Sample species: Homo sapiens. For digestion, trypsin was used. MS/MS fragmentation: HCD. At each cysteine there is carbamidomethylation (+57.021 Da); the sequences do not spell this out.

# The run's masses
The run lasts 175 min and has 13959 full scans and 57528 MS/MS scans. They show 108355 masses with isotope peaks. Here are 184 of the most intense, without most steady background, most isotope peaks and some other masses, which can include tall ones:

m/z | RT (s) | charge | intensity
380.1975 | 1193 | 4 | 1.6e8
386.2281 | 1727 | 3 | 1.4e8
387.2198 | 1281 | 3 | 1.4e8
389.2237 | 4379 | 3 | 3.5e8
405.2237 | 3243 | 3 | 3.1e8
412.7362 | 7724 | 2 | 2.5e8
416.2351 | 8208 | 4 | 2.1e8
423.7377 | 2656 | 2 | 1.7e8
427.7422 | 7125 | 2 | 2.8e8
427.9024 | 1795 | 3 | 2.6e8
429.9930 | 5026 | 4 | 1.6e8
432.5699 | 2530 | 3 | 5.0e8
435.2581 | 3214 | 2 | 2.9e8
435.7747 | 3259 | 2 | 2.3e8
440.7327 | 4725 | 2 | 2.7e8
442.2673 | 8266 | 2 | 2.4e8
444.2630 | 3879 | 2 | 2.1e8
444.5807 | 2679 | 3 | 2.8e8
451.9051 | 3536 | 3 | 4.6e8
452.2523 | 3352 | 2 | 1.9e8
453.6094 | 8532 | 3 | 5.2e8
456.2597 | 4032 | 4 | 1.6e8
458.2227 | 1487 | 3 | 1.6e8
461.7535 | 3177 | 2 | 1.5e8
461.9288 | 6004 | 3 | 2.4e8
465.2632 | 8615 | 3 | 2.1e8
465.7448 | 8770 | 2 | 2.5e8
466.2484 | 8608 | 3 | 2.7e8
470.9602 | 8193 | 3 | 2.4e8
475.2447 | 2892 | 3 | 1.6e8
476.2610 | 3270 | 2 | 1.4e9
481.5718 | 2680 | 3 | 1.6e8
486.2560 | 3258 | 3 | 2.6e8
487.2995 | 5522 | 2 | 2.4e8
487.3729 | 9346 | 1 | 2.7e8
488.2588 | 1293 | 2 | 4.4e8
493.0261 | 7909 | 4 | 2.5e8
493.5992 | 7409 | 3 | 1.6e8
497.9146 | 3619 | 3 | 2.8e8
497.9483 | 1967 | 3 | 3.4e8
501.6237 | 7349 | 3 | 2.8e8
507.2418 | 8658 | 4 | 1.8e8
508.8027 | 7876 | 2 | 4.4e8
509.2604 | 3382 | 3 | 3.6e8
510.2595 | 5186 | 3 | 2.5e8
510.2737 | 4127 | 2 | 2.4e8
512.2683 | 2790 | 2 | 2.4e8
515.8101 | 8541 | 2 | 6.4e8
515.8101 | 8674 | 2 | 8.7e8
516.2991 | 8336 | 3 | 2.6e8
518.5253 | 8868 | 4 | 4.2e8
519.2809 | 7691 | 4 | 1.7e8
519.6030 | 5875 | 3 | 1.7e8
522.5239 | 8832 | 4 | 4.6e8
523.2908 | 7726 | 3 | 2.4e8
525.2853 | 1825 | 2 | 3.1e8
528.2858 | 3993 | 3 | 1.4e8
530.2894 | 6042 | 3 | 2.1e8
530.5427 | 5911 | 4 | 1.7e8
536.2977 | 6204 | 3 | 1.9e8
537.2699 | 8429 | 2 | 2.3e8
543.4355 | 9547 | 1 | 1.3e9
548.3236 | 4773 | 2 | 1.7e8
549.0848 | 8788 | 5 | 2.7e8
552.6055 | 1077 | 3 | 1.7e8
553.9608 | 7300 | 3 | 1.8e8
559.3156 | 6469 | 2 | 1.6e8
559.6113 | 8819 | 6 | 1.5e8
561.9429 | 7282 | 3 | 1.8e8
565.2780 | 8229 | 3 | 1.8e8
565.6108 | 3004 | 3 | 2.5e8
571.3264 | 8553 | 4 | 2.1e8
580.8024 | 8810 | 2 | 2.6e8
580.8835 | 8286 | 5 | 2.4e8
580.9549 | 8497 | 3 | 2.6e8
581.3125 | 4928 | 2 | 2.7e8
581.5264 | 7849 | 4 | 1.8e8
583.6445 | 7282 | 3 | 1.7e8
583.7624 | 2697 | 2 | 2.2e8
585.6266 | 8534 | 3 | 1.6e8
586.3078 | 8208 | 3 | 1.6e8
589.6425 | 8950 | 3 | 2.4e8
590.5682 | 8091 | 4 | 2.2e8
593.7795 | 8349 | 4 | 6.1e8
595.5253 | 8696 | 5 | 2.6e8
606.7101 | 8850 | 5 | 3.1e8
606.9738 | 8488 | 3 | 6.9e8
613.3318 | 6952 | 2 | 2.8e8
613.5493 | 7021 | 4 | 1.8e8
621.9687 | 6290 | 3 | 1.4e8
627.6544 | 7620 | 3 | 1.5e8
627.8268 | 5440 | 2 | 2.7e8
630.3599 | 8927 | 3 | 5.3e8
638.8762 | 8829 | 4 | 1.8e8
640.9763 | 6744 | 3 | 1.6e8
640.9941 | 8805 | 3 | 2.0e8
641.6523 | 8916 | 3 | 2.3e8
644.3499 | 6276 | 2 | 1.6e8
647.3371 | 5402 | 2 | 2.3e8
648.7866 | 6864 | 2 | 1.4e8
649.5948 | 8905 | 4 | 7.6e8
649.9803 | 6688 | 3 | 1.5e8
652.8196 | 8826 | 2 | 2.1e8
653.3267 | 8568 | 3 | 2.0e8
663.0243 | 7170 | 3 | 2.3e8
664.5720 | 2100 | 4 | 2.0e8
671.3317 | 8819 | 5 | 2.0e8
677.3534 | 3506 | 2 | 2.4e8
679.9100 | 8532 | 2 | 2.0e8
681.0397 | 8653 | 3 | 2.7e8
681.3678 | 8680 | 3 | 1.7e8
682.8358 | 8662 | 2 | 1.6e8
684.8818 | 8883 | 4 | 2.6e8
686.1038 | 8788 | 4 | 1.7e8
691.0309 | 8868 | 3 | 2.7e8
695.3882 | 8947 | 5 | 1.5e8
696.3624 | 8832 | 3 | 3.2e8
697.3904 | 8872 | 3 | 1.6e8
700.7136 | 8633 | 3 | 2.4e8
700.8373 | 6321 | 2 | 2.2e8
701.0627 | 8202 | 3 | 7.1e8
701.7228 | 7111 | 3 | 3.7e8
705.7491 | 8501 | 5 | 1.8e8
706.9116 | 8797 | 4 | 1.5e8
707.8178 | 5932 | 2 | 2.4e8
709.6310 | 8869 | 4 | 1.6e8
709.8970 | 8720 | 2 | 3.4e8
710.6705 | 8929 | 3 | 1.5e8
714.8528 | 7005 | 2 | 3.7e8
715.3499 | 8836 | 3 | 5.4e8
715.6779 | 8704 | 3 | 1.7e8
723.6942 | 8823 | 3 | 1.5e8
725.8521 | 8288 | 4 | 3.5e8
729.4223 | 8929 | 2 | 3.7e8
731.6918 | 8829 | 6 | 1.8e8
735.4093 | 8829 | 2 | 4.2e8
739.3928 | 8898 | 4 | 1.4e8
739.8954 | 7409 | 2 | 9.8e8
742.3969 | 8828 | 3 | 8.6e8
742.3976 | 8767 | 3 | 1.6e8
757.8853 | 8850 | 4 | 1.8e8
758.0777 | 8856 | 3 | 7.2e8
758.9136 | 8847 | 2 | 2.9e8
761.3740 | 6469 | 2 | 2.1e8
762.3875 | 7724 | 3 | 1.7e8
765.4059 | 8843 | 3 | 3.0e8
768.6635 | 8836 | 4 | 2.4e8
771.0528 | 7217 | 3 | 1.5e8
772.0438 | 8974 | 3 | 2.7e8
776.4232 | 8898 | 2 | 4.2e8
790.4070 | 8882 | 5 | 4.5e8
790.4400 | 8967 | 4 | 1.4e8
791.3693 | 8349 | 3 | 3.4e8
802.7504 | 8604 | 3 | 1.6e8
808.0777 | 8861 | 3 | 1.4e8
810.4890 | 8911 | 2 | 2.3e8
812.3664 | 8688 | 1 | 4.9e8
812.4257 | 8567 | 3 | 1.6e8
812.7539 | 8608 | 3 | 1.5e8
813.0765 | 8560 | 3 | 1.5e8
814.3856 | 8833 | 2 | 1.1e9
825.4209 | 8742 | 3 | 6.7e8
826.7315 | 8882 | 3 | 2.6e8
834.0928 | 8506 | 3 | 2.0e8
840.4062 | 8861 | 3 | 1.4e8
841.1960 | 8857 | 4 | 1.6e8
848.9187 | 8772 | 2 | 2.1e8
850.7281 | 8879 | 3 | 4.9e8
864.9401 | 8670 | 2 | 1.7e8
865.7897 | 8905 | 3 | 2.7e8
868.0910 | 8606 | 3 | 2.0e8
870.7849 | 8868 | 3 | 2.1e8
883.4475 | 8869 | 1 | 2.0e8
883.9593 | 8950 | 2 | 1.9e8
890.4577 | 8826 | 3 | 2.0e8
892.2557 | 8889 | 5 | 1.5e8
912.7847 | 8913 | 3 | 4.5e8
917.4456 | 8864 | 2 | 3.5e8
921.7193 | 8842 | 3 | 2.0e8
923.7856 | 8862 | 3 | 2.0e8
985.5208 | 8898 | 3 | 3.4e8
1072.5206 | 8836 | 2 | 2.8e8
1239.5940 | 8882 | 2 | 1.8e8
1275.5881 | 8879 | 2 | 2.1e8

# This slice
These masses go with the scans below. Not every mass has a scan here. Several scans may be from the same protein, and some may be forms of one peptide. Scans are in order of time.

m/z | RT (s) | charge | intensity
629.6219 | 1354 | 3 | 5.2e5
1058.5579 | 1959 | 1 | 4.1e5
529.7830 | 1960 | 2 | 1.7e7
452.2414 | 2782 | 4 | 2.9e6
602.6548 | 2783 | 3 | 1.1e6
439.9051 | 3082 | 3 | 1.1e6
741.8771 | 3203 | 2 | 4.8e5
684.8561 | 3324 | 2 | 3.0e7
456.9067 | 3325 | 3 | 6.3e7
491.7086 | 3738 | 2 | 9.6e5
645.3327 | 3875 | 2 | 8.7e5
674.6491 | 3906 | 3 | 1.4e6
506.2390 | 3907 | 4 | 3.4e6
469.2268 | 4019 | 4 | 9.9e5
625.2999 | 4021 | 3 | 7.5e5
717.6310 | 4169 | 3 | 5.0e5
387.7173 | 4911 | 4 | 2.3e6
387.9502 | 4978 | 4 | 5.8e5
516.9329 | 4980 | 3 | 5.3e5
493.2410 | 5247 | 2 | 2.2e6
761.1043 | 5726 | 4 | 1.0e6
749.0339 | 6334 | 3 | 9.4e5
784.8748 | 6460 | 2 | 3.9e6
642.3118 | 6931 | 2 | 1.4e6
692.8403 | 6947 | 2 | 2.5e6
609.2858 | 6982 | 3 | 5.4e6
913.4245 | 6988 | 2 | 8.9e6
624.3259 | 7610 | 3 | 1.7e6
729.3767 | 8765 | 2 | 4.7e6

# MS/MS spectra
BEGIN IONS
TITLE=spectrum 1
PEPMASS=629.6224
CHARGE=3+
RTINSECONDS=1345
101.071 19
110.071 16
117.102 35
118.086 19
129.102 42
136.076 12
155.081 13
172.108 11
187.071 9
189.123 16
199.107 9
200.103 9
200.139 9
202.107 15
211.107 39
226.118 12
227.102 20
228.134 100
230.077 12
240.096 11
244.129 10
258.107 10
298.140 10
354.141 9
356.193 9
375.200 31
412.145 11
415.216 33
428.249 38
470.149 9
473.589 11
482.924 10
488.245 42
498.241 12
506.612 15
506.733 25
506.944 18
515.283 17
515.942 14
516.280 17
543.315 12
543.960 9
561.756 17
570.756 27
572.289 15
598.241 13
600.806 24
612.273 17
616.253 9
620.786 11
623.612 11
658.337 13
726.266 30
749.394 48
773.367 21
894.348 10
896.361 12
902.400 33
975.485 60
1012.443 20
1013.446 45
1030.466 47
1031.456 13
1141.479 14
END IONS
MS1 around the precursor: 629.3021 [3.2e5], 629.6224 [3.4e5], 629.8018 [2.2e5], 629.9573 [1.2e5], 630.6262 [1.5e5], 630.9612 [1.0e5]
Fragment assignments:
mz,ion
428.249,y4+
515.283,y5+ +S
749.394,y7+ +PH
375.200,y7++
975.485,y9+ +PE
488.245,y9++
572.289,y11++ +PA
600.806,y12++ +G
200.103,b2+ +QA
129.102,y1-H2O+
240.096,b3-NH3+
354.141,b4-H2O+
412.145,b5-NH3+
726.266,b8-H2O+
894.348,b10-H2O+
101.071,a1+
172.108,a2+
623.612,precursor-H2O+++
226.118,int. GPA
230.077,int. GDG
298.140,int. APE
110.071,immonium H
Putative peptide: QAGDGEEGPAPEPHSPPSK (highly likely)
Source protein: Proline-rich transmembrane protein 2 (PRRT2, Q7Z6L0)

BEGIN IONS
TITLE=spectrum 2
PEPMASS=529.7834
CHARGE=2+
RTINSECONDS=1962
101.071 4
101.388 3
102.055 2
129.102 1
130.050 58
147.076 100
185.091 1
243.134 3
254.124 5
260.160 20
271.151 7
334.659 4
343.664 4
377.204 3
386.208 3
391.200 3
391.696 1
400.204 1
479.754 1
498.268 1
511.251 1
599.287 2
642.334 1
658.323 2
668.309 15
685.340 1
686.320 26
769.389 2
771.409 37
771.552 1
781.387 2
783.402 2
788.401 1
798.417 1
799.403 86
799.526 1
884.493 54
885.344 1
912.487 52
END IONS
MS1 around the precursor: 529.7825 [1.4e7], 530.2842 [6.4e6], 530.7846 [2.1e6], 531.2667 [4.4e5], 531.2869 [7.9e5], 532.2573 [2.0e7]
Fragment assignments:
mz,ion
147.076,y1+ +Q
260.160,y2+ +I
271.151,b2+ +NR
599.287,b6+
686.320,b7+ +S
343.664,b7++
799.403,b8+ +L
400.204,b8++
912.487,b9+ +I
130.050,y1-NH3+
243.134,y2-NH3+
254.124,b2-NH3+
668.309,b7-H2O+
334.659,b7-H2O++
781.387,b8-H2O+
391.200,b8-H2O++
391.696,b8-NH3++
658.323,a7+
771.409,a8+
884.493,a9+
185.091,int. PS
101.071,immonium Q
Putative peptide: NRPSSGSLIQ (almost certain)
Source protein: Dihydropteridine reductase (QDPR, P09417)

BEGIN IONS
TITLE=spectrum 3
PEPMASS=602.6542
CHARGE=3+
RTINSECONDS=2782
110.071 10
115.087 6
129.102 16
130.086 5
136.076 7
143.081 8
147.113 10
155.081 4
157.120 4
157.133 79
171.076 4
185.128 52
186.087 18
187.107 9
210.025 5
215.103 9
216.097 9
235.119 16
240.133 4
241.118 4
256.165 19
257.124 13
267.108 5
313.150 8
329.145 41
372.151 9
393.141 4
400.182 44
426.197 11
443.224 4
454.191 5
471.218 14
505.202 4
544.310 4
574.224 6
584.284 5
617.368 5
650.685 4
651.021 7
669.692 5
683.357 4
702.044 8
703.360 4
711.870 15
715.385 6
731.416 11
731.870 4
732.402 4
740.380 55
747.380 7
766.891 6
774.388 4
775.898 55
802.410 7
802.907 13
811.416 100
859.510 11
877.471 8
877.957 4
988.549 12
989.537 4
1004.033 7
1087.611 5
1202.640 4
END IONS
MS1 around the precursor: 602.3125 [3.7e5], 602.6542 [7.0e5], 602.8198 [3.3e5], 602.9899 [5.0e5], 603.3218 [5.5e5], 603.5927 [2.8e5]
Fragment assignments:
mz,ion
147.113,y1+ +K
617.368,y5+
731.416,y6+ +N
859.510,y7+ +K
988.549,y8+ +E
1087.611,y9+ +V
544.310,y9++
1202.640,y10+ +D
683.357,y11++ +Y
711.870,y12++ +G
740.380,y13++ +G
775.898,y14++ +A
811.416,y15++ +A
185.128,b2+ +AL
256.165,b3+ +A
129.102,y1-H2O+
130.086,y1-NH3+
703.360,y12-NH3++
731.870,y13-NH3++
766.891,y14-H2O++
802.410,y15-H2O++
802.907,y15-NH3++
157.133,a2+
115.087,int. AA-CO
143.081,int. AA
186.087,int. AGG
187.107,int. DV-CO
215.103,int. DV
257.124,int. AAGG
393.141,int. GGYD
136.076,immonium Y
Putative peptide: ALAAGGYDVEKNNSRIK (almost certain)
Source protein: Histone H1.5 (H1-5, P16401)

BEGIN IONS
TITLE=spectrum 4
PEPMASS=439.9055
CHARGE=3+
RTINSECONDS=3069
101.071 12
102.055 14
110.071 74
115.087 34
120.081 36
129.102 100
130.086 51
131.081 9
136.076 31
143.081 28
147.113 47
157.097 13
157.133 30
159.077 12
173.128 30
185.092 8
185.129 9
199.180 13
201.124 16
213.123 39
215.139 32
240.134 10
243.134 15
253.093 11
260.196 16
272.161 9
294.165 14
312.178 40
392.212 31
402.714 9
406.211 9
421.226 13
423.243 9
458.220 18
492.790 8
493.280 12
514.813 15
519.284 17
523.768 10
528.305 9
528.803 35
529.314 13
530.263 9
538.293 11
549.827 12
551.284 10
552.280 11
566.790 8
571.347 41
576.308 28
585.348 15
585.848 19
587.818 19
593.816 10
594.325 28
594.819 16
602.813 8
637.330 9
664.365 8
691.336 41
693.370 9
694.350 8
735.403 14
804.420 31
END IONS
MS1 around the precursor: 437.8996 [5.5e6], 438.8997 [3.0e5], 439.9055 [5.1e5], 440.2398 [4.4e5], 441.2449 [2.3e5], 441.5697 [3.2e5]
Fragment assignments:
mz,ion
147.113,y1+ +K
519.284,y4+ +SER
576.308,y5+ +G
691.336,y6+ +D
804.420,y7+ +L
402.714,y7++
538.293,y10++ +SAL
602.813,y11++ +E
243.134,b2+ +IE
129.102,y1-H2O+
130.086,y1-NH3+
215.139,a2+
272.161,int. SAL
102.055,immonium E
Putative peptide: IESALLDGSERK (almost certain)
Source protein: Nidogen-2 (NID2, Q14112)

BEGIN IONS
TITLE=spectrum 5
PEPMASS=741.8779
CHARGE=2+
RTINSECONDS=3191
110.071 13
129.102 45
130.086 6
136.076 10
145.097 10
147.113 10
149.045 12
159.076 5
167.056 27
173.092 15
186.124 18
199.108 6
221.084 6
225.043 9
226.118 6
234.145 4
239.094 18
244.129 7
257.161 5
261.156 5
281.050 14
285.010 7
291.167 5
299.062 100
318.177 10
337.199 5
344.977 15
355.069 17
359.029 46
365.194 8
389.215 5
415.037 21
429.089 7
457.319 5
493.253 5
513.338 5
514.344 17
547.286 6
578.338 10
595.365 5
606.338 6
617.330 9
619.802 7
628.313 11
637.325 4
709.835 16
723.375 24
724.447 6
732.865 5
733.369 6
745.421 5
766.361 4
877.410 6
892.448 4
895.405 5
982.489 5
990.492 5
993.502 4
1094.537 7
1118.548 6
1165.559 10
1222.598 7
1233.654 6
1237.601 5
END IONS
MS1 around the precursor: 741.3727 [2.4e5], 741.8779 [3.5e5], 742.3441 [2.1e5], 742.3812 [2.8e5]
Fragment assignments:
mz,ion
261.156,y2+ +KN
318.177,y3+ +G
389.215,y4+ +A
877.410,y8+
990.492,y9+ +L
1118.548,y10+ +Q
628.313,y11++ +H
365.194,b4+
493.253,b5+ +Q
606.338,b6+ +L
766.361,b7+ +C
1094.537,b10+ +QSL
1165.559,b11+ +A
1222.598,b12+ +G
244.129,y2-NH3+
1237.601,y11-H2O+
619.802,y11-NH3++
337.199,a4+
578.338,a6+
732.865,precursor-H2O++
733.369,precursor-NH3++
110.071,immonium H
Putative peptide: GAVHQLCQSLAGKN (almost certain)
Source protein: Dihydropteridine reductase (QDPR, P09417)

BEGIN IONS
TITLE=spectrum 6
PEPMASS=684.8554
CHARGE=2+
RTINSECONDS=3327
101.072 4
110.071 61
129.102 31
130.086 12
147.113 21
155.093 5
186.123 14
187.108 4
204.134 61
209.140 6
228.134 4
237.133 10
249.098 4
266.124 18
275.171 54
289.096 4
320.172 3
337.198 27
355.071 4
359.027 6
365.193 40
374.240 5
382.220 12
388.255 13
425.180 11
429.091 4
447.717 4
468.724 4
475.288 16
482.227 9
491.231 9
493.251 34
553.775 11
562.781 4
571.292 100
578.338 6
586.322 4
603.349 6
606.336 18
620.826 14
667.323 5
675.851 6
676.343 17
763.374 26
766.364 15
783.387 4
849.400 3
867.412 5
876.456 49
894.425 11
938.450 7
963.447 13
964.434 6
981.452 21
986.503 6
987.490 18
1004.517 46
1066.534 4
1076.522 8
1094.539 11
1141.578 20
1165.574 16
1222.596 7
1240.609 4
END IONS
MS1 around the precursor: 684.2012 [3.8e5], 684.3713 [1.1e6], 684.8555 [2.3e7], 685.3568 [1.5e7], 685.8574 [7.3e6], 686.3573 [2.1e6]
Relative to scan 5, the neutral mass is about 114.04 Da lighter. Shared peaks include that scan's b4+, b5+, b6+, b7+, b10+, b11+ and b12+. Moved by the same mass: scan 5's y2+ to 147.113 (y1+ here), y3+ to 204.134 (y2+ here), y4+ to 275.171 (y3+ here), y8+ to 763.374 (y7+ here), y9+ to 876.456 (y8+ here).
Fragment assignments:
mz,ion
147.113,y1+ +K
204.134,y2+ +G
275.171,y3+ +A
388.255,y4+ +L
475.288,y5+ +S
603.349,y6+ +Q
763.374,y7+ +C
876.456,y8+ +L
1004.517,y9+ +Q
1141.578,y10+ +H
571.292,y10++
620.826,y11++ +V
228.134,b3+ +GAV
365.193,b4+ +H
493.251,b5+ +Q
606.336,b6+ +L
766.364,b7+ +C
894.425,b8+ +Q
447.717,b8++
981.452,b9+ +S
491.231,b9++
1094.539,b10+ +L
1165.574,b11+ +A
1222.596,b12+ +G
129.102,y1-H2O+
130.086,y1-NH3+
186.123,y2-H2O+
187.108,y2-NH3+
586.322,y6-NH3+
986.503,y9-H2O+
987.490,y9-NH3+
562.781,y10-NH3++
963.447,b9-H2O+
964.434,b9-NH3+
482.227,b9-H2O++
1076.522,b10-H2O+
101.072,a2+
337.198,a4+
578.338,a6+
675.851,precursor-H2O++
676.343,precursor-NH3++
209.140,int. VH-CO
237.133,int. VH
266.124,int. HQ
289.096,int. CQ
110.071,immonium H
Putative peptide: GAVHQLCQSLAGK (almost certain)
Source protein: Dihydropteridine reductase (QDPR, P09417)

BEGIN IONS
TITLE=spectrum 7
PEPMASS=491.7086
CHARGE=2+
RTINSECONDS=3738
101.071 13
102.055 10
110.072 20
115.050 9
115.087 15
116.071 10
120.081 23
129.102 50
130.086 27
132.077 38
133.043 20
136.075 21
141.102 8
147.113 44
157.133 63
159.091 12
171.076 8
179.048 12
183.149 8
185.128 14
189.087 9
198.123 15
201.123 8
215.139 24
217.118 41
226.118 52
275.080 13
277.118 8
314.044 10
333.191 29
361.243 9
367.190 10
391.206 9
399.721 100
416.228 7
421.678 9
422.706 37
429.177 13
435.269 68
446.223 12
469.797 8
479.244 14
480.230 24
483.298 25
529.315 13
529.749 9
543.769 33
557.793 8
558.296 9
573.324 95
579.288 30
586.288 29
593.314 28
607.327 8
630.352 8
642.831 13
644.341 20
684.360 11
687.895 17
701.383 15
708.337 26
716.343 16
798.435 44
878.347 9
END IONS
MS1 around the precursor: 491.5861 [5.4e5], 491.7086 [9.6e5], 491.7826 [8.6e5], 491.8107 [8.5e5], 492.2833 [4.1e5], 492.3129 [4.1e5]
Fragment assignments:
mz,ion
147.113,y1+ +K
333.191,y2+ +W
480.230,y3+ +M[Oxidation]
593.314,y4+ +L
708.337,y5+ +D
275.080,b2+ +NC
129.102,y1-H2O+
130.086,y1-NH3+
416.228,y3-CH4SO+
529.315,y4-CH4SO+
644.341,y5-CH4SO+
133.043,immonium C(cam)
159.091,immonium W
Putative peptide: NCDLM[Oxidation]WK (highly likely)
Source protein: Dihydropteridine reductase (QDPR, P09417)

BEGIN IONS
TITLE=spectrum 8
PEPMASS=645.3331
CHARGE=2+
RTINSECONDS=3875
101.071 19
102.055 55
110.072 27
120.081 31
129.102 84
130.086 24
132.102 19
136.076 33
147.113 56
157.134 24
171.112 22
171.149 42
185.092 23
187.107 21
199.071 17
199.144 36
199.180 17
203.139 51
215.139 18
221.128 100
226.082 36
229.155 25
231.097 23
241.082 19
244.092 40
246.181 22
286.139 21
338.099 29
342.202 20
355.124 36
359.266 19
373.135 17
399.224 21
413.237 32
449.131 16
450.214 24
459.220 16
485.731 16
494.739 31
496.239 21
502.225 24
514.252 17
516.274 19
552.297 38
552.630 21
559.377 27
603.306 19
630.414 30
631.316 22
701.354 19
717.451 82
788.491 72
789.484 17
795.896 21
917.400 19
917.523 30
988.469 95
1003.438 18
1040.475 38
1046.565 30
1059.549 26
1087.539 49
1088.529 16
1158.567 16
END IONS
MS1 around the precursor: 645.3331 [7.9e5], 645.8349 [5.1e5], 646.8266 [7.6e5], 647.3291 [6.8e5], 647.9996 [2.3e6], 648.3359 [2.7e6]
Fragment assignments:
mz,ion
147.113,y1+ +K
246.181,y2+ +V
359.266,y3+ +I
559.377,y5+ +SI
630.414,y6+ +A
717.451,y7+ +S
788.491,y8+ +A
917.523,y9+ +E
1046.565,y10+ +E
244.092,b2+ +EN
373.135,b3+ +E
129.102,y1-H2O+
130.086,y1-NH3+
229.155,y2-NH3+
226.082,b2-H2O+
355.124,b3-H2O+
102.055,a1+
Putative peptide: ENEEASASIIVK (almost certain)
Source protein: Dihydropteridine reductase (QDPR, P09417)

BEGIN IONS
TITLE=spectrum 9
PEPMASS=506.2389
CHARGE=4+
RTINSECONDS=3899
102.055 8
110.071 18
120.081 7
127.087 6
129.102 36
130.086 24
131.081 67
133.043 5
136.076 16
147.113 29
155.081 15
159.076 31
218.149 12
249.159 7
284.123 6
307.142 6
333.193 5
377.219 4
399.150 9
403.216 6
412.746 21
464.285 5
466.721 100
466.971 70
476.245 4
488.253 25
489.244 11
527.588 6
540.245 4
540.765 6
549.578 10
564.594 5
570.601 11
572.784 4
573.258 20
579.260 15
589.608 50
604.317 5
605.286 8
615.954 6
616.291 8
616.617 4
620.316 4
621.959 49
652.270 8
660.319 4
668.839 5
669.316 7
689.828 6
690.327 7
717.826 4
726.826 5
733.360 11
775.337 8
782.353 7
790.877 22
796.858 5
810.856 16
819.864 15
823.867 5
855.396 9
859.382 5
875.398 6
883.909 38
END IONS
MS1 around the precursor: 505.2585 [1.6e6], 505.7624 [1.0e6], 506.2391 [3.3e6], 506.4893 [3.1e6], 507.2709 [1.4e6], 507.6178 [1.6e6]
Fragment assignments:
mz,ion
147.113,y1+ +K
218.149,y2+ +A
464.285,y4+ +FV
604.317,y10++
403.216,y10+++
668.839,y11++ +E
733.360,y12++ +E
489.244,y12+++
790.877,y13++ +D
527.588,y13+++
855.396,y14++ +E
570.601,y14+++
883.909,y15++ +G
589.608,y15+++
621.959,y16+++ +P
466.721,y16++++
159.076,b2+ +SA
129.102,y1-H2O+
130.086,y1-NH3+
875.398,y15-NH3++
131.081,a2+
127.087,int. PG-CO
155.081,int. PG
284.123,int. PGE
399.150,int. PGED
102.055,immonium E
120.081,immonium F
133.043,immonium C(cam)
466.971,y16++++ isotope
Putative peptide: SAPGEDEECGRVRDFVAK (almost certain)
Source protein: Sortilin (SORT1, Q99523)

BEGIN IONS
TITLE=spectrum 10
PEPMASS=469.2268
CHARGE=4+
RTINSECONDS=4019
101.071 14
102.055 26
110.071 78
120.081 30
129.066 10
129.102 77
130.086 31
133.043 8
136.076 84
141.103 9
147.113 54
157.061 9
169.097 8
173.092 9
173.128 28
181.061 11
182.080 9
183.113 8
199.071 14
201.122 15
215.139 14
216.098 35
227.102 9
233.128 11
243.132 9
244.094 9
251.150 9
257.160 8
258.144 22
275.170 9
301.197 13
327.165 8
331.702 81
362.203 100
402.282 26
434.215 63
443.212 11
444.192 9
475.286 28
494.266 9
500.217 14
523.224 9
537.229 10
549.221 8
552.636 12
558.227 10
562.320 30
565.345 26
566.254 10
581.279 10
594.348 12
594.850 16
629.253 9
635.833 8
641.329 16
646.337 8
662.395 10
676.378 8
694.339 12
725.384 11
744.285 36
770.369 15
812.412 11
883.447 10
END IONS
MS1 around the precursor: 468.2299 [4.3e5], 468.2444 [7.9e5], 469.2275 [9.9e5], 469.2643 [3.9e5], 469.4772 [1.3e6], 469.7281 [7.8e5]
Fragment assignments:
mz,ion
147.113,y1+ +K
275.170,y2+ +Q
362.203,y3+ +S
475.286,y4+ +I
562.320,y5+ +S
725.384,y6+ +Y
812.412,y7+ +S
883.447,y8+ +A
635.833,y11++ +HIH
244.094,b2+ +NE
129.102,y1-H2O+
130.086,y1-NH3+
257.160,y2-H2O+
258.144,y2-NH3+
173.092,y3-NH3++
523.224,b9-NH3++
566.254,b10-H2O++
216.098,a2+
173.128,int. SL-CO
183.113,int. SL-H2O
201.122,int. SL
251.150,int. LH
101.071,immonium Q
102.055,immonium E
110.071,immonium H
133.043,immonium C(cam)
136.076,immonium Y
Putative peptide: NECSLHIHASYSISQK (almost certain)
Source protein: Sortilin (SORT1, Q99523)

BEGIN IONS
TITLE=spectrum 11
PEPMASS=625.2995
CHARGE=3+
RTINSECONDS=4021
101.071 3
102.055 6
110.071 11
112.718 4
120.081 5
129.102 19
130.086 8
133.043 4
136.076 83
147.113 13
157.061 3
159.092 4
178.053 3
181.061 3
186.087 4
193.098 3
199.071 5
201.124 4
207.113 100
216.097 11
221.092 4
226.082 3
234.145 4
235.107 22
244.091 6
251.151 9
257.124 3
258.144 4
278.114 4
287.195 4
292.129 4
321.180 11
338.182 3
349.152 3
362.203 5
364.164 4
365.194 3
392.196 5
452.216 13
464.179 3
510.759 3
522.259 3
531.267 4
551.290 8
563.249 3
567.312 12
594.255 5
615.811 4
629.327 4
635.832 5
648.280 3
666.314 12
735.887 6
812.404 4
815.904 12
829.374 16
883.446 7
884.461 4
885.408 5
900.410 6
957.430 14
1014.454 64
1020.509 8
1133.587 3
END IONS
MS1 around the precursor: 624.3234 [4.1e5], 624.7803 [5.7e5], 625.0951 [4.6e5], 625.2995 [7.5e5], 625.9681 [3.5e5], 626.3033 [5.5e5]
Same neutral mass as scan 10, in a different charge state and at about the same time. Shared peaks include scan 10's b2+, y1+, y3+, y7+, y8+ and y11++.
Fragment assignments:
mz,ion
147.113,y1+ +K
362.203,y3+ +SQ
812.404,y7+
883.446,y8+ +A
1020.509,y9+ +H
510.759,y9++
1133.587,y10+ +I
567.312,y10++
635.832,y11++ +H
735.887,y13++ +SL
815.904,y14++ +C
244.091,b2+ +NE
129.102,y1-H2O+
130.086,y1-NH3+
258.144,y2-NH3+
226.082,b2-H2O+
648.280,b11-NH3++
216.097,a2+
338.182,int. SLH
101.071,immonium Q
102.055,immonium E
110.071,immonium H
133.043,immonium C(cam)
136.076,immonium Y
Putative peptide: NECSLHIHASYSISQK (almost certain)
Source protein: Sortilin (SORT1, Q99523)
Probably mixed in: AYGGAYDVMSSK [z=2] - y2+ 234.145, b2+ 235.107, b3+ 292.129, b4+ 349.152, y4+ 452.216, y6+ 666.314, y7+ 829.374, y8+ 900.410, y9+ 957.430, y10+ 1014.454

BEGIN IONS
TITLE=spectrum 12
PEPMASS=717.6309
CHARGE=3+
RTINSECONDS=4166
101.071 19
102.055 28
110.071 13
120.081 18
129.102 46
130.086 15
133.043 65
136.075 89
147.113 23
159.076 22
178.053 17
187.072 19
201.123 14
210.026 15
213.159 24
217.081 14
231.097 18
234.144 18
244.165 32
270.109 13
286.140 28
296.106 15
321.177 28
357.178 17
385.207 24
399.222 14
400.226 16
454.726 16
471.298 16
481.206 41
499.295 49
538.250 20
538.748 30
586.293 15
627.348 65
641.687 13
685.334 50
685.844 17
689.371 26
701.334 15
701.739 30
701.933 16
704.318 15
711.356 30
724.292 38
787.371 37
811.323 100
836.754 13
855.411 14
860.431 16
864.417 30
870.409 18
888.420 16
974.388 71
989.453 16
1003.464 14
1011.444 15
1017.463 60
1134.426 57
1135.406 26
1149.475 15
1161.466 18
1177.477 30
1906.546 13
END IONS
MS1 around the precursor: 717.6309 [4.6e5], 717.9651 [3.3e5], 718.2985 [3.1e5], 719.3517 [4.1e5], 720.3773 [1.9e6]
Fragment assignments:
mz,ion
147.113,y1+ +K
234.144,y2+ +S
321.177,y3+ +S
481.206,y4+ +C
724.292,y6+ +NE
811.323,y7+ +S
974.388,y8+ +Y
1134.426,y9+ +C
627.348,b5+
787.371,b6+ +C
888.420,b7+ +T
1017.463,b8+ +E
129.102,y1-H2O+
130.086,y1-NH3+
870.409,b7-H2O+
217.081,a2+
860.431,a7+
231.097,int. TE
102.055,immonium E
133.043,immonium C(cam)
136.075,immonium Y
Putative peptide: DERLLCTECYSNECSSK (almost certain)
Source protein: Four and a half LIM domains protein 5 (FHL5, Q5TD97)

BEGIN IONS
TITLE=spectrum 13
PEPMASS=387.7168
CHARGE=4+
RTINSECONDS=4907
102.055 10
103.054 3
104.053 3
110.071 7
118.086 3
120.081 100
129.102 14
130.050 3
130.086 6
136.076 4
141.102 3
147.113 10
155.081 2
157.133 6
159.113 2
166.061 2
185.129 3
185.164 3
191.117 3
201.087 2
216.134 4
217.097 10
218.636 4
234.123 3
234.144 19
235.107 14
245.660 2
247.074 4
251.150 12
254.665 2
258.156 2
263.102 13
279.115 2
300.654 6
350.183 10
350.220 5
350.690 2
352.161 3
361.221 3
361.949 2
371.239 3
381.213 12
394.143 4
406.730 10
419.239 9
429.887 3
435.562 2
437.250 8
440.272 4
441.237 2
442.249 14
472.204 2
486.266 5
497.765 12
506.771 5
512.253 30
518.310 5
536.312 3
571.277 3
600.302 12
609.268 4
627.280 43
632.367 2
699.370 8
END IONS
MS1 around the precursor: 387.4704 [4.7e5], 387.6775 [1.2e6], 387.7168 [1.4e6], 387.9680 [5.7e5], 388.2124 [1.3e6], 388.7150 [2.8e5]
Fragment assignments:
mz,ion
147.113,y1+ +K
440.272,y3+ +HR
600.302,y4+ +C
300.654,y4++
699.370,y5+ +V
406.730,y6++ +L
442.249,y7++ +A
506.771,y8++ +E
251.150,b2+ +LH
350.220,b3+ +V
437.250,b4+ +S
129.102,y1-H2O+
130.086,y1-NH3+
497.765,y8-H2O++
419.239,b4-H2O+
518.310,b5-H2O+
102.055,immonium E
110.071,immonium H
Putative peptide: LHVSVEALVCHRK (almost certain)
Source protein: Sorting nexin-2 (SNX2, O60749)

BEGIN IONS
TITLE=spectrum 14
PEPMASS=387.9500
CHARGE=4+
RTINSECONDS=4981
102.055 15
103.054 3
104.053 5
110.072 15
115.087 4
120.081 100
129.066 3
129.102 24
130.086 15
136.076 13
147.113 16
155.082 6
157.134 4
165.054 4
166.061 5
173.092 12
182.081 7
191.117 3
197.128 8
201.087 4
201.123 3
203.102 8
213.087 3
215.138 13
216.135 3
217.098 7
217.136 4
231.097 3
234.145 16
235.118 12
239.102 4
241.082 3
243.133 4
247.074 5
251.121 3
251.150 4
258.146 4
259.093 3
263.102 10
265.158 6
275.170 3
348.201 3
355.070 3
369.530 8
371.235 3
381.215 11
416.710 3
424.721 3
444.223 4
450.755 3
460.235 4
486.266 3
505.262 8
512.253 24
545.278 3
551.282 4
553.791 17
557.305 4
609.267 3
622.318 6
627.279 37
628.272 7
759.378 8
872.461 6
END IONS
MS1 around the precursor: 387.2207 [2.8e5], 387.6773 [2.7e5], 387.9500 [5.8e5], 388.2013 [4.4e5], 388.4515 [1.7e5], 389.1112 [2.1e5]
Fragment assignments:
mz,ion
147.113,y1+ +K
275.170,y2+ +Q
551.282,y4+ +FE
622.318,y5+ +A
759.378,y6+ +H
872.461,y7+ +I
505.262,y8++ +H
553.791,y9++ +P
369.530,y9+++
201.087,b2+ +AE
129.102,y1-H2O+
130.086,y1-NH3+
258.146,y2-NH3+
545.278,y9-NH3++
173.092,a2+
215.138,int. EL-CO
231.097,int. EE-CO
235.118,int. PH
241.082,int. EE-H2O
243.133,int. EL
251.150,int. HI
259.093,int. EE
348.201,int. LPH
102.055,immonium E
110.072,immonium H
120.081,immonium F
Putative peptide: AEELPHIHAFEQK (almost certain)
Source protein: BolA-like protein 2 (BOLA2, Q9H3K6)

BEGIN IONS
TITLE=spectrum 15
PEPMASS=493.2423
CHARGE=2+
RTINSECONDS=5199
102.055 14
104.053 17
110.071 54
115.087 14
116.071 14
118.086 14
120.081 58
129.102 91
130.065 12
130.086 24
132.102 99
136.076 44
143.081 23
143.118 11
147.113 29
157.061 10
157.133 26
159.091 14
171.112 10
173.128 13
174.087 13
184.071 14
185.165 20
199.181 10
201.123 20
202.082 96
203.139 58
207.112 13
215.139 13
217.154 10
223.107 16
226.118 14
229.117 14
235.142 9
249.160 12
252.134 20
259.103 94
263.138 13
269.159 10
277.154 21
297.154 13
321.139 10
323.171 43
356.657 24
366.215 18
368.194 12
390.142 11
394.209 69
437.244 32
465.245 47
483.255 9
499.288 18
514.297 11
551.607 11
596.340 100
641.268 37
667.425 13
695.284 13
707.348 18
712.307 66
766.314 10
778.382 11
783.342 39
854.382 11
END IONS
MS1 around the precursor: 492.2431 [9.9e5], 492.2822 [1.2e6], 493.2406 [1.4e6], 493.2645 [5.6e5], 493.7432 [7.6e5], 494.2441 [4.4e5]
Fragment assignments:
mz,ion
132.102,y1+ +I
203.139,y2+ +A
499.288,y6+
596.340,y7+ +P
202.082,b2+ +NS
259.103,b3+ +G
390.142,b4+ +M
641.268,b7+ +PPG
712.307,b8+ +A
783.342,b9+ +A
854.382,b10+ +A
184.071,b2-H2O+
695.284,b8-NH3+
766.314,b9-NH3+
174.087,a2+
115.087,int. AA-CO
143.081,int. AA
226.118,int. PGA
252.134,int. PPG
297.154,int. PGAA
323.171,int. PPGA
368.194,int. PGAAA
394.209,int. PPGAA
465.245,int. PPGAAA
104.053,immonium M
Putative peptide: NSGMPPGAAAI (almost certain)
Source protein: Dihydropteridine reductase (QDPR, P09417)

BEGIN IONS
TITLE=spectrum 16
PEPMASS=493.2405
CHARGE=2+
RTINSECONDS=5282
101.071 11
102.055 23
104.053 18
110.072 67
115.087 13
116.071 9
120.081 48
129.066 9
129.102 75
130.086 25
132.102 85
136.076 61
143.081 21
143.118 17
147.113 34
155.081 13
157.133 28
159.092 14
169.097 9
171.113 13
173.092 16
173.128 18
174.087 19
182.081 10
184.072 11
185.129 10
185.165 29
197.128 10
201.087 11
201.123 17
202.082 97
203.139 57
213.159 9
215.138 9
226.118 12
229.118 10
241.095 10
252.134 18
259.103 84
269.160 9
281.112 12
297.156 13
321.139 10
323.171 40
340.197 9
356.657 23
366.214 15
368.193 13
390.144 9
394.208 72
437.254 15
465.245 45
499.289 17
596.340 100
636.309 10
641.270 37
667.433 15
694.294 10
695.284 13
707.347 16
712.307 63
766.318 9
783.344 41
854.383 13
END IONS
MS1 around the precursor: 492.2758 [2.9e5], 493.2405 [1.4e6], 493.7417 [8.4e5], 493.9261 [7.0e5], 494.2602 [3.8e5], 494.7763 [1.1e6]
Same precursor as scan 15. Shared peaks include scan 15's b7+, b8+, b9+, b10+, y1+, y2+, y6+ and y7+.
Fragment assignments:
mz,ion
132.102,y1+ +I
203.139,y2+ +A
499.289,y6+
596.340,y7+ +P
202.082,b2+ +NS
259.103,b3+ +G
390.144,b4+ +M
641.270,b7+ +PPG
712.307,b8+ +A
783.344,b9+ +A
854.383,b10+ +A
185.129,y2-H2O+
184.072,b2-H2O+
241.095,b3-H2O+
694.294,b8-H2O+
695.284,b8-NH3+
766.318,b9-NH3+
174.087,a2+
101.071,int. GA-CO
115.087,int. AA-CO
129.066,int. GA
143.081,int. AA
155.081,int. PG
226.118,int. PGA
252.134,int. PPG
297.156,int. PGAA
323.171,int. PPGA
368.193,int. PGAAA
394.208,int. PPGAA
465.245,int. PPGAAA
104.053,immonium M
Putative peptide: NSGMPPGAAAI (almost certain)
Source protein: Dihydropteridine reductase (QDPR, P09417)

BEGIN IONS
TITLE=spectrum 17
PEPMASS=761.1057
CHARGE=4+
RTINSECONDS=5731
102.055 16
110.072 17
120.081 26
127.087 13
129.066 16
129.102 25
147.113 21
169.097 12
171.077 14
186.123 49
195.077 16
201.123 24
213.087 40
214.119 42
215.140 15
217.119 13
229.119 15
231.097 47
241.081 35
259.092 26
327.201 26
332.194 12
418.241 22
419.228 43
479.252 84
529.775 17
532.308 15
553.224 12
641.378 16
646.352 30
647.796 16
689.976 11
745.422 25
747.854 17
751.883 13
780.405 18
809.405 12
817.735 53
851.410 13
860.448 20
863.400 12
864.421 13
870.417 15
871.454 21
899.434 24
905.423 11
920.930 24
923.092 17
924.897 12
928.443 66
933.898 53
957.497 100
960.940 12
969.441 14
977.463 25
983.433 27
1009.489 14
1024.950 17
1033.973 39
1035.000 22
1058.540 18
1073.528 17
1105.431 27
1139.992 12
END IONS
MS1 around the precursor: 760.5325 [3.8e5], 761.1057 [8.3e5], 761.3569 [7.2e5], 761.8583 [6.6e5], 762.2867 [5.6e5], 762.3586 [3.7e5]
Fragment assignments:
mz,ion
147.113,y1+ +K
332.194,y3+ +GQ
419.228,y4+ +S
532.308,y5+ +I
646.352,y6+ +N
745.422,y7+ +V
860.448,y8+ +D
957.497,y9+ +P
479.252,y9++
1058.540,y10+ +T
529.775,y10++
1009.489,y18++
1073.528,y19++ +Q
817.735,y22+++ +PAH
851.410,y23+++ +T
870.417,y24+++ +G
899.434,y25+++ +S
928.443,y26+++ +S
259.092,b2+ +EE
923.092,b26+++
129.102,y1-H2O+
241.081,b2-H2O+
933.898,b17-H2O++
983.433,b18-H2O++
1139.992,b21-H2O++
102.055,a1+
231.097,a2+
169.097,int. PA
186.123,int. VN-CO
201.123,int. VT
213.087,int. PD
214.119,int. VN
229.119,int. EV
327.201,int. VNI
110.072,immonium H
Putative peptide: EESSGTPAHQMNLRGCEVTPDVNISGQK (almost certain)
Source protein: Fermitin family homolog 2 (FERMT2, Q96AC1)

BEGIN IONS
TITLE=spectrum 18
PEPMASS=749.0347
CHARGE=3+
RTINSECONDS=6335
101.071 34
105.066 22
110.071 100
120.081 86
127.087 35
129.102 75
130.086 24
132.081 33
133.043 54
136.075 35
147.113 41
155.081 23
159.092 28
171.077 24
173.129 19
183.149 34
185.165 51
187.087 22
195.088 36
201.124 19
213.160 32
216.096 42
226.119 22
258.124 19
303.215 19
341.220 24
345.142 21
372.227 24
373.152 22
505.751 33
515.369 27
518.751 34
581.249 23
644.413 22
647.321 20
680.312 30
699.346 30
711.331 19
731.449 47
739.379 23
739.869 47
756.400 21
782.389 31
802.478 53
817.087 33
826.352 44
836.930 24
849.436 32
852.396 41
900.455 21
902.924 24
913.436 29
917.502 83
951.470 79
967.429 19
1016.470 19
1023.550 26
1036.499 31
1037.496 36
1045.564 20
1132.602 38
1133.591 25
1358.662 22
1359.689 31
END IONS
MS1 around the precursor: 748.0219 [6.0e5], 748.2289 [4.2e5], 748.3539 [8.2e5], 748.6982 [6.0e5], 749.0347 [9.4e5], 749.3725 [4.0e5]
Fragment assignments:
mz,ion
147.113,y1+ +K
303.215,y2+ +R
515.369,y4+ +LV
644.413,y5+ +E
731.449,y6+ +S
802.478,y7+ +A
917.502,y8+ +D
1045.564,y9+ +Q
1132.602,y10+ +S
782.389,y14++
900.455,y16++ +HV
258.124,b2+ +AW
373.152,b3+ +D
581.249,b5+ +AH
680.312,b6+ +V
852.396,b8+ +TA
951.470,b9+ +V
129.102,y1-H2O+
130.086,y1-NH3+
101.071,immonium Q
110.071,immonium H
133.043,immonium C(cam)
159.092,immonium W
Putative peptide: AWDAHVTAVCSQDASELVRK selected as M+2 (almost certain)
Source protein: NAD(P)H oxidoreductase RTN4IP1, mitochondrial (RTN4IP1, Q8WWV3)

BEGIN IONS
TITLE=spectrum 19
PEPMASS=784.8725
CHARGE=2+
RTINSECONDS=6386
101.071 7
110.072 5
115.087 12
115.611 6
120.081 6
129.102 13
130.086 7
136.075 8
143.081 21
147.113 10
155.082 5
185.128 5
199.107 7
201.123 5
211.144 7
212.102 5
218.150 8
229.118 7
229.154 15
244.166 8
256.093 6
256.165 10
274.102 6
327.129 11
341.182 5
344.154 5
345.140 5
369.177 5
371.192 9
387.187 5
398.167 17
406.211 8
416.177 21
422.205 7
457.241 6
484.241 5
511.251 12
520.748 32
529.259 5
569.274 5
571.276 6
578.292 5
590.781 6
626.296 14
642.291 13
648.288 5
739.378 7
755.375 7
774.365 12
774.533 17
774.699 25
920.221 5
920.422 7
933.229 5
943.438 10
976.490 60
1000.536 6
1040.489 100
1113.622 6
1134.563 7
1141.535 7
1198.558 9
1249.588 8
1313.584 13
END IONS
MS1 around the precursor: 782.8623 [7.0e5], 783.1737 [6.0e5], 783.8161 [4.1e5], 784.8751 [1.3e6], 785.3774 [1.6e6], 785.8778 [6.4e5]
Fragment assignments:
mz,ion
147.113,y1+ +K
218.150,y2+ +A
406.211,y4+ +GM
569.274,y5+ +Y
626.296,y6+ +G
739.378,y7+ +I
1040.489,y10+ +PGM[Oxidation]
520.748,y10++
1141.535,y11+ +T
571.276,y11++
1198.558,y12+ +G
1313.584,y13+ +D
143.081,b2+ +AA
256.165,b3+ +L
371.192,b4+ +D
529.259,b6+ +GT
129.102,y1-H2O+
130.086,y1-NH3+
201.123,y2-NH3+
976.490,y10-CH4SO+
1134.563,y12-CH4SO+
590.781,y12-H2O++
1249.588,y13-CH4SO+
648.288,y13-H2O++
511.251,b6-H2O+
115.087,a2+
155.082,int. PG
185.128,int. AL
199.107,int. TP
229.118,int. LD
256.093,int. DGT-H2O
274.102,int. DGT
387.187,int. LDGT
136.075,immonium Y
Putative peptide: AALDGTPGM[Oxidation]IGYGMAK (highly likely)
Source protein: Dihydropteridine reductase (QDPR, P09417)

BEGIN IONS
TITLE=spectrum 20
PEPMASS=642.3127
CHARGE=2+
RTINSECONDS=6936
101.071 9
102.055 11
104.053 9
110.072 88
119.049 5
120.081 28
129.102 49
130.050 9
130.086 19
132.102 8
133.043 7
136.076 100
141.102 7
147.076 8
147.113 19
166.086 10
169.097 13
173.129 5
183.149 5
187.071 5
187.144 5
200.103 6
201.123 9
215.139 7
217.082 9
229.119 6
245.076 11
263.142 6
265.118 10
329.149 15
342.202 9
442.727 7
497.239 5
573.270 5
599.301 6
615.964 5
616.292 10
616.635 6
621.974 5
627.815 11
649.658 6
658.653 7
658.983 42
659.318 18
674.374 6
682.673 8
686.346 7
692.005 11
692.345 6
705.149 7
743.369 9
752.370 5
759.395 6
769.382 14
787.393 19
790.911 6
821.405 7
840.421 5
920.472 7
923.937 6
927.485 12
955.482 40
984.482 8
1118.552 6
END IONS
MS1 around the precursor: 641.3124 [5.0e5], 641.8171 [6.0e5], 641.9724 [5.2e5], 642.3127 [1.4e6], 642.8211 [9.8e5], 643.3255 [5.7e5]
Fragment assignments:
mz,ion
166.086,y1+ +F
329.149,y2+ +Y
497.239,y4+ +PA
187.071,b2+ +EG
686.346,b6+
787.393,b7+ +T
442.727,b8++ +P
955.482,b9+ +A
1118.552,b10+ +Y
769.382,b7-H2O+
102.055,a1+
759.395,a7+
927.485,a9+
120.081,immonium F
136.076,immonium Y
Putative peptide: EGRTELTPAYF (highly likely)
Source protein: Dihydropteridine reductase (QDPR, P09417)

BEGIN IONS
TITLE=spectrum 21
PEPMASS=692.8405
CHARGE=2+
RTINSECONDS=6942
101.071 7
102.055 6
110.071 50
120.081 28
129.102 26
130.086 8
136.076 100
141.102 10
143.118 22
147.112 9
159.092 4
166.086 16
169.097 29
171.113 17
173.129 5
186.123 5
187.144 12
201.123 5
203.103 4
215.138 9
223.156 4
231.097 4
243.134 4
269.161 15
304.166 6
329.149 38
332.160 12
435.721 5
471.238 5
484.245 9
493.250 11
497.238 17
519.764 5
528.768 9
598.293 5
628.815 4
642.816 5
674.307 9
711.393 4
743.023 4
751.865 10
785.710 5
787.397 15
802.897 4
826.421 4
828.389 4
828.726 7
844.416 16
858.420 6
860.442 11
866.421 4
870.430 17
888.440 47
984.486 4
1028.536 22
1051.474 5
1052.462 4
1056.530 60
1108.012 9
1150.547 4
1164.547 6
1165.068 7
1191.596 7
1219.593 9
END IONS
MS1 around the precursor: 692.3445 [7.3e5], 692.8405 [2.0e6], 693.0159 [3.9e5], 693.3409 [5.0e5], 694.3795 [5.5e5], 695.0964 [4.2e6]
Relative to scan 20, this peptide measures about 101.06 Da heavier. Shared peaks include that scan's y1+, y2+ and y4+. Shifted by that mass, divided by the ion's charge: that scan's b6+ to 787.397 (b7+ here), b7+ to 888.440 (b8+ here), b8++ to 493.250 (b9++ here), b9+ to 1056.530 (b10+ here), b10+ to 1219.593 (b11+ here).
Fragment assignments:
mz,ion
166.086,y1+ +F
329.149,y2+ +Y
497.238,y4+ +PA
231.097,b2+ +TE
674.307,b6+
787.397,b7+ +L
888.440,b8+ +T
493.250,b9++ +P
1056.530,b10+ +A
528.768,b10++
1219.593,b11+ +Y
870.430,b8-H2O+
435.721,b8-H2O++
484.245,b9-H2O++
519.764,b10-H2O++
203.103,a2+
860.442,a8+
1028.536,a10+
1191.596,a11+
141.102,int. PA-CO
169.097,int. PA
187.144,int. LT-CO
215.138,int. LT
243.134,int. EL
332.160,int. PAY
102.055,immonium E
120.081,immonium F
136.076,immonium Y
Putative peptide: TEGRTELTPAYF (almost certain)
Source protein: Dihydropteridine reductase (QDPR, P09417)

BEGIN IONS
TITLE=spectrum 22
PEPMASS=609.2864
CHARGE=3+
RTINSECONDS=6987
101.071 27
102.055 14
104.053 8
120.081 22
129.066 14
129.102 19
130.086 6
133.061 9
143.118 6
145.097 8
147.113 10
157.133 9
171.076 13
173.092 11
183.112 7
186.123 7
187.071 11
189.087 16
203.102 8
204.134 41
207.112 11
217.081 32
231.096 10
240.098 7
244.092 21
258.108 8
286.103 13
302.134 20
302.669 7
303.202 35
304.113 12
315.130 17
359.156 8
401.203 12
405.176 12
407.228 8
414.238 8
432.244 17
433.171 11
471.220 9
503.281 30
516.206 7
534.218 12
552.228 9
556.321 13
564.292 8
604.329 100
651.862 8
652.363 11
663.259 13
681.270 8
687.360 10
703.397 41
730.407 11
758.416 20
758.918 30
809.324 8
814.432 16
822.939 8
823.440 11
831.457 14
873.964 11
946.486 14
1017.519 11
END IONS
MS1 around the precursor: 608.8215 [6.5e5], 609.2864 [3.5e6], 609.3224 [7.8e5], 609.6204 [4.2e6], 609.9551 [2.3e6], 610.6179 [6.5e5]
Fragment assignments:
mz,ion
147.113,y1+ +K
204.134,y2+ +G
303.202,y3+ +V
432.244,y4+ +E
503.281,y5+ +A
604.329,y6+ +T
302.669,y6++
703.397,y7+ +V
831.457,y8+ +Q
946.486,y9+ +D
1017.519,y10+ +A
217.081,b2+ +TD
304.113,b3+ +S
552.228,b5+ +FT
681.270,b6+ +E
809.324,b7+ +Q
129.102,y1-H2O+
130.086,y1-NH3+
186.123,y2-H2O+
414.238,y4-H2O+
814.432,y8-NH3+
407.228,y8-H2O++
564.292,y11-H2O++
286.103,b3-H2O+
433.171,b4-H2O+
534.218,b5-H2O+
663.259,b6-H2O+
189.087,a2+
145.097,int. TA-CO
173.092,int. TA
187.071,int. AD
203.102,int. TE-CO
231.096,int. TE
240.098,int. EQ-H2O
244.092,int. DQ
258.108,int. EQ
302.134,int. TAE
315.130,int. QAD
359.156,int. TEQ
401.203,int. VTAE
101.071,immonium Q
102.055,immonium E
120.081,immonium F
Putative peptide: TDSFTEQADQVTAEVGK (almost certain)
Source protein: Dihydropteridine reductase (QDPR, P09417)

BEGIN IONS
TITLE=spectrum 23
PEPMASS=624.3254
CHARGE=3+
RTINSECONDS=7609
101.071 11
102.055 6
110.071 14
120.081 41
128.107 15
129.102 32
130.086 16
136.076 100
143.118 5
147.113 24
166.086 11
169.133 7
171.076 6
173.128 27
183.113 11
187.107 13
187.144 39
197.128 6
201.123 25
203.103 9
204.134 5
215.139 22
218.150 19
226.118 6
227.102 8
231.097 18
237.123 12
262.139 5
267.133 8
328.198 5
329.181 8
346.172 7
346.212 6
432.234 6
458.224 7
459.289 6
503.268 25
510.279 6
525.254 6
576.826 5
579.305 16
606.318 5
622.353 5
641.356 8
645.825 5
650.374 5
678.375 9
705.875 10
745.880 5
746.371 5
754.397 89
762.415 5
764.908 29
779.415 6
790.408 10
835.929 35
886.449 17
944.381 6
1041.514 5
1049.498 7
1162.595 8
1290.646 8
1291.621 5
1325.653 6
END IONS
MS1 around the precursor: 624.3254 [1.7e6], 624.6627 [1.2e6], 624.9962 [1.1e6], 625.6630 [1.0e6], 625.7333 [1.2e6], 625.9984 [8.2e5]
Fragment assignments:
mz,ion
147.113,y1+ +K
218.150,y2+ +A
346.212,y3+ +Q
459.289,y4+ +L
622.353,y5+ +Y
576.826,y9++
641.356,y10++ +E
705.875,y11++ +E
754.397,y12++ +P
503.268,y12+++
835.929,y13++ +Y
886.449,y14++ +T
201.123,b2+ +VT
129.102,y1-H2O+
130.086,y1-NH3+
328.198,y3-H2O+
329.181,y3-NH3+
745.880,y12-NH3++
183.113,b2-H2O+
346.172,b3-H2O+
173.128,a2+
227.102,int. PE
101.071,immonium Q
102.055,immonium E
120.081,immonium F
136.076,immonium Y
Putative peptide: VTYPEENRIFYLQAK (almost certain)
Source protein: Urea transporter 1 (SLC14A1, Q13336)

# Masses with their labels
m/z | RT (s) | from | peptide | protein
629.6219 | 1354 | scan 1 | QAGDGEEGPAPEPHSPPSK | PRRT2
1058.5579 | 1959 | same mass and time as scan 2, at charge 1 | NRPSSGSLIQ | QDPR
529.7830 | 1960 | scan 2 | NRPSSGSLIQ | QDPR
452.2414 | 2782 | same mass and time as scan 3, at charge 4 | ALAAGGYDVEKNNSRIK | H1-5
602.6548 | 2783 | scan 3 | ALAAGGYDVEKNNSRIK | H1-5
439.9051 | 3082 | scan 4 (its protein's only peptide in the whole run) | IESALLDGSERK | NID2 (rests on one peptide)
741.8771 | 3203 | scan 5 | GAVHQLCQSLAGKN | QDPR
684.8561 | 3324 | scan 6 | GAVHQLCQSLAGK | QDPR
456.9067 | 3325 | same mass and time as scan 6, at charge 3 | GAVHQLCQSLAGK | QDPR
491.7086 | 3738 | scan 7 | NCDLM[Oxidation]WK | QDPR
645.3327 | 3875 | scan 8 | ENEEASASIIVK | QDPR
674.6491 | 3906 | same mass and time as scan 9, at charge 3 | SAPGEDEECGRVRDFVAK | SORT1
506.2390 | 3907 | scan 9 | SAPGEDEECGRVRDFVAK | SORT1
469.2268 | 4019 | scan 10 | NECSLHIHASYSISQK | SORT1
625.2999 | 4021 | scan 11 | NECSLHIHASYSISQK | SORT1
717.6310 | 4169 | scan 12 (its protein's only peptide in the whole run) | DERLLCTECYSNECSSK | FHL5 (rests on one peptide)
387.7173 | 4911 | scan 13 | LHVSVEALVCHRK | SNX2
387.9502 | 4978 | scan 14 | AEELPHIHAFEQK | BOLA2
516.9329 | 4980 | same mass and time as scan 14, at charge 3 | AEELPHIHAFEQK | BOLA2
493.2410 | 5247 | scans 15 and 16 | NSGMPPGAAAI | QDPR
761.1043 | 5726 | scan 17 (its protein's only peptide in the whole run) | EESSGTPAHQMNLRGCEVTPDVNISGQK | FERMT2 (rests on one peptide)
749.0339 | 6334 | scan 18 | AWDAHVTAVCSQDASELVRK selected as M+2 | RTN4IP1
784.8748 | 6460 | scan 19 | AALDGTPGM[Oxidation]IGYGMAK | QDPR
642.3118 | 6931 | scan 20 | EGRTELTPAYF | QDPR
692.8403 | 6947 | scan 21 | TEGRTELTPAYF | QDPR
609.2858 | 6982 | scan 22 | TDSFTEQADQVTAEVGK | QDPR
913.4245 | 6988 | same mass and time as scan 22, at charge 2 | TDSFTEQADQVTAEVGK | QDPR
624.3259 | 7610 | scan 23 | VTYPEENRIFYLQAK | SLC14A1
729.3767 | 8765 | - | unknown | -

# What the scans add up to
- Scans 2, 5, 6, 7, 8, 15, 16, 19, 20, 21 and 22: 10 peptides of Dihydropteridine reductase (QDPR, P09417). These scans cover residues 44-55, 57-73, 103-109, 139-178, 220-229 and 233-244 of its 244 residues.
- Scans 9, 10 and 11: 2 peptides of Sortilin (SORT1, Q99523). These scans cover residues 78-95 and 456-471 of its 831 residues.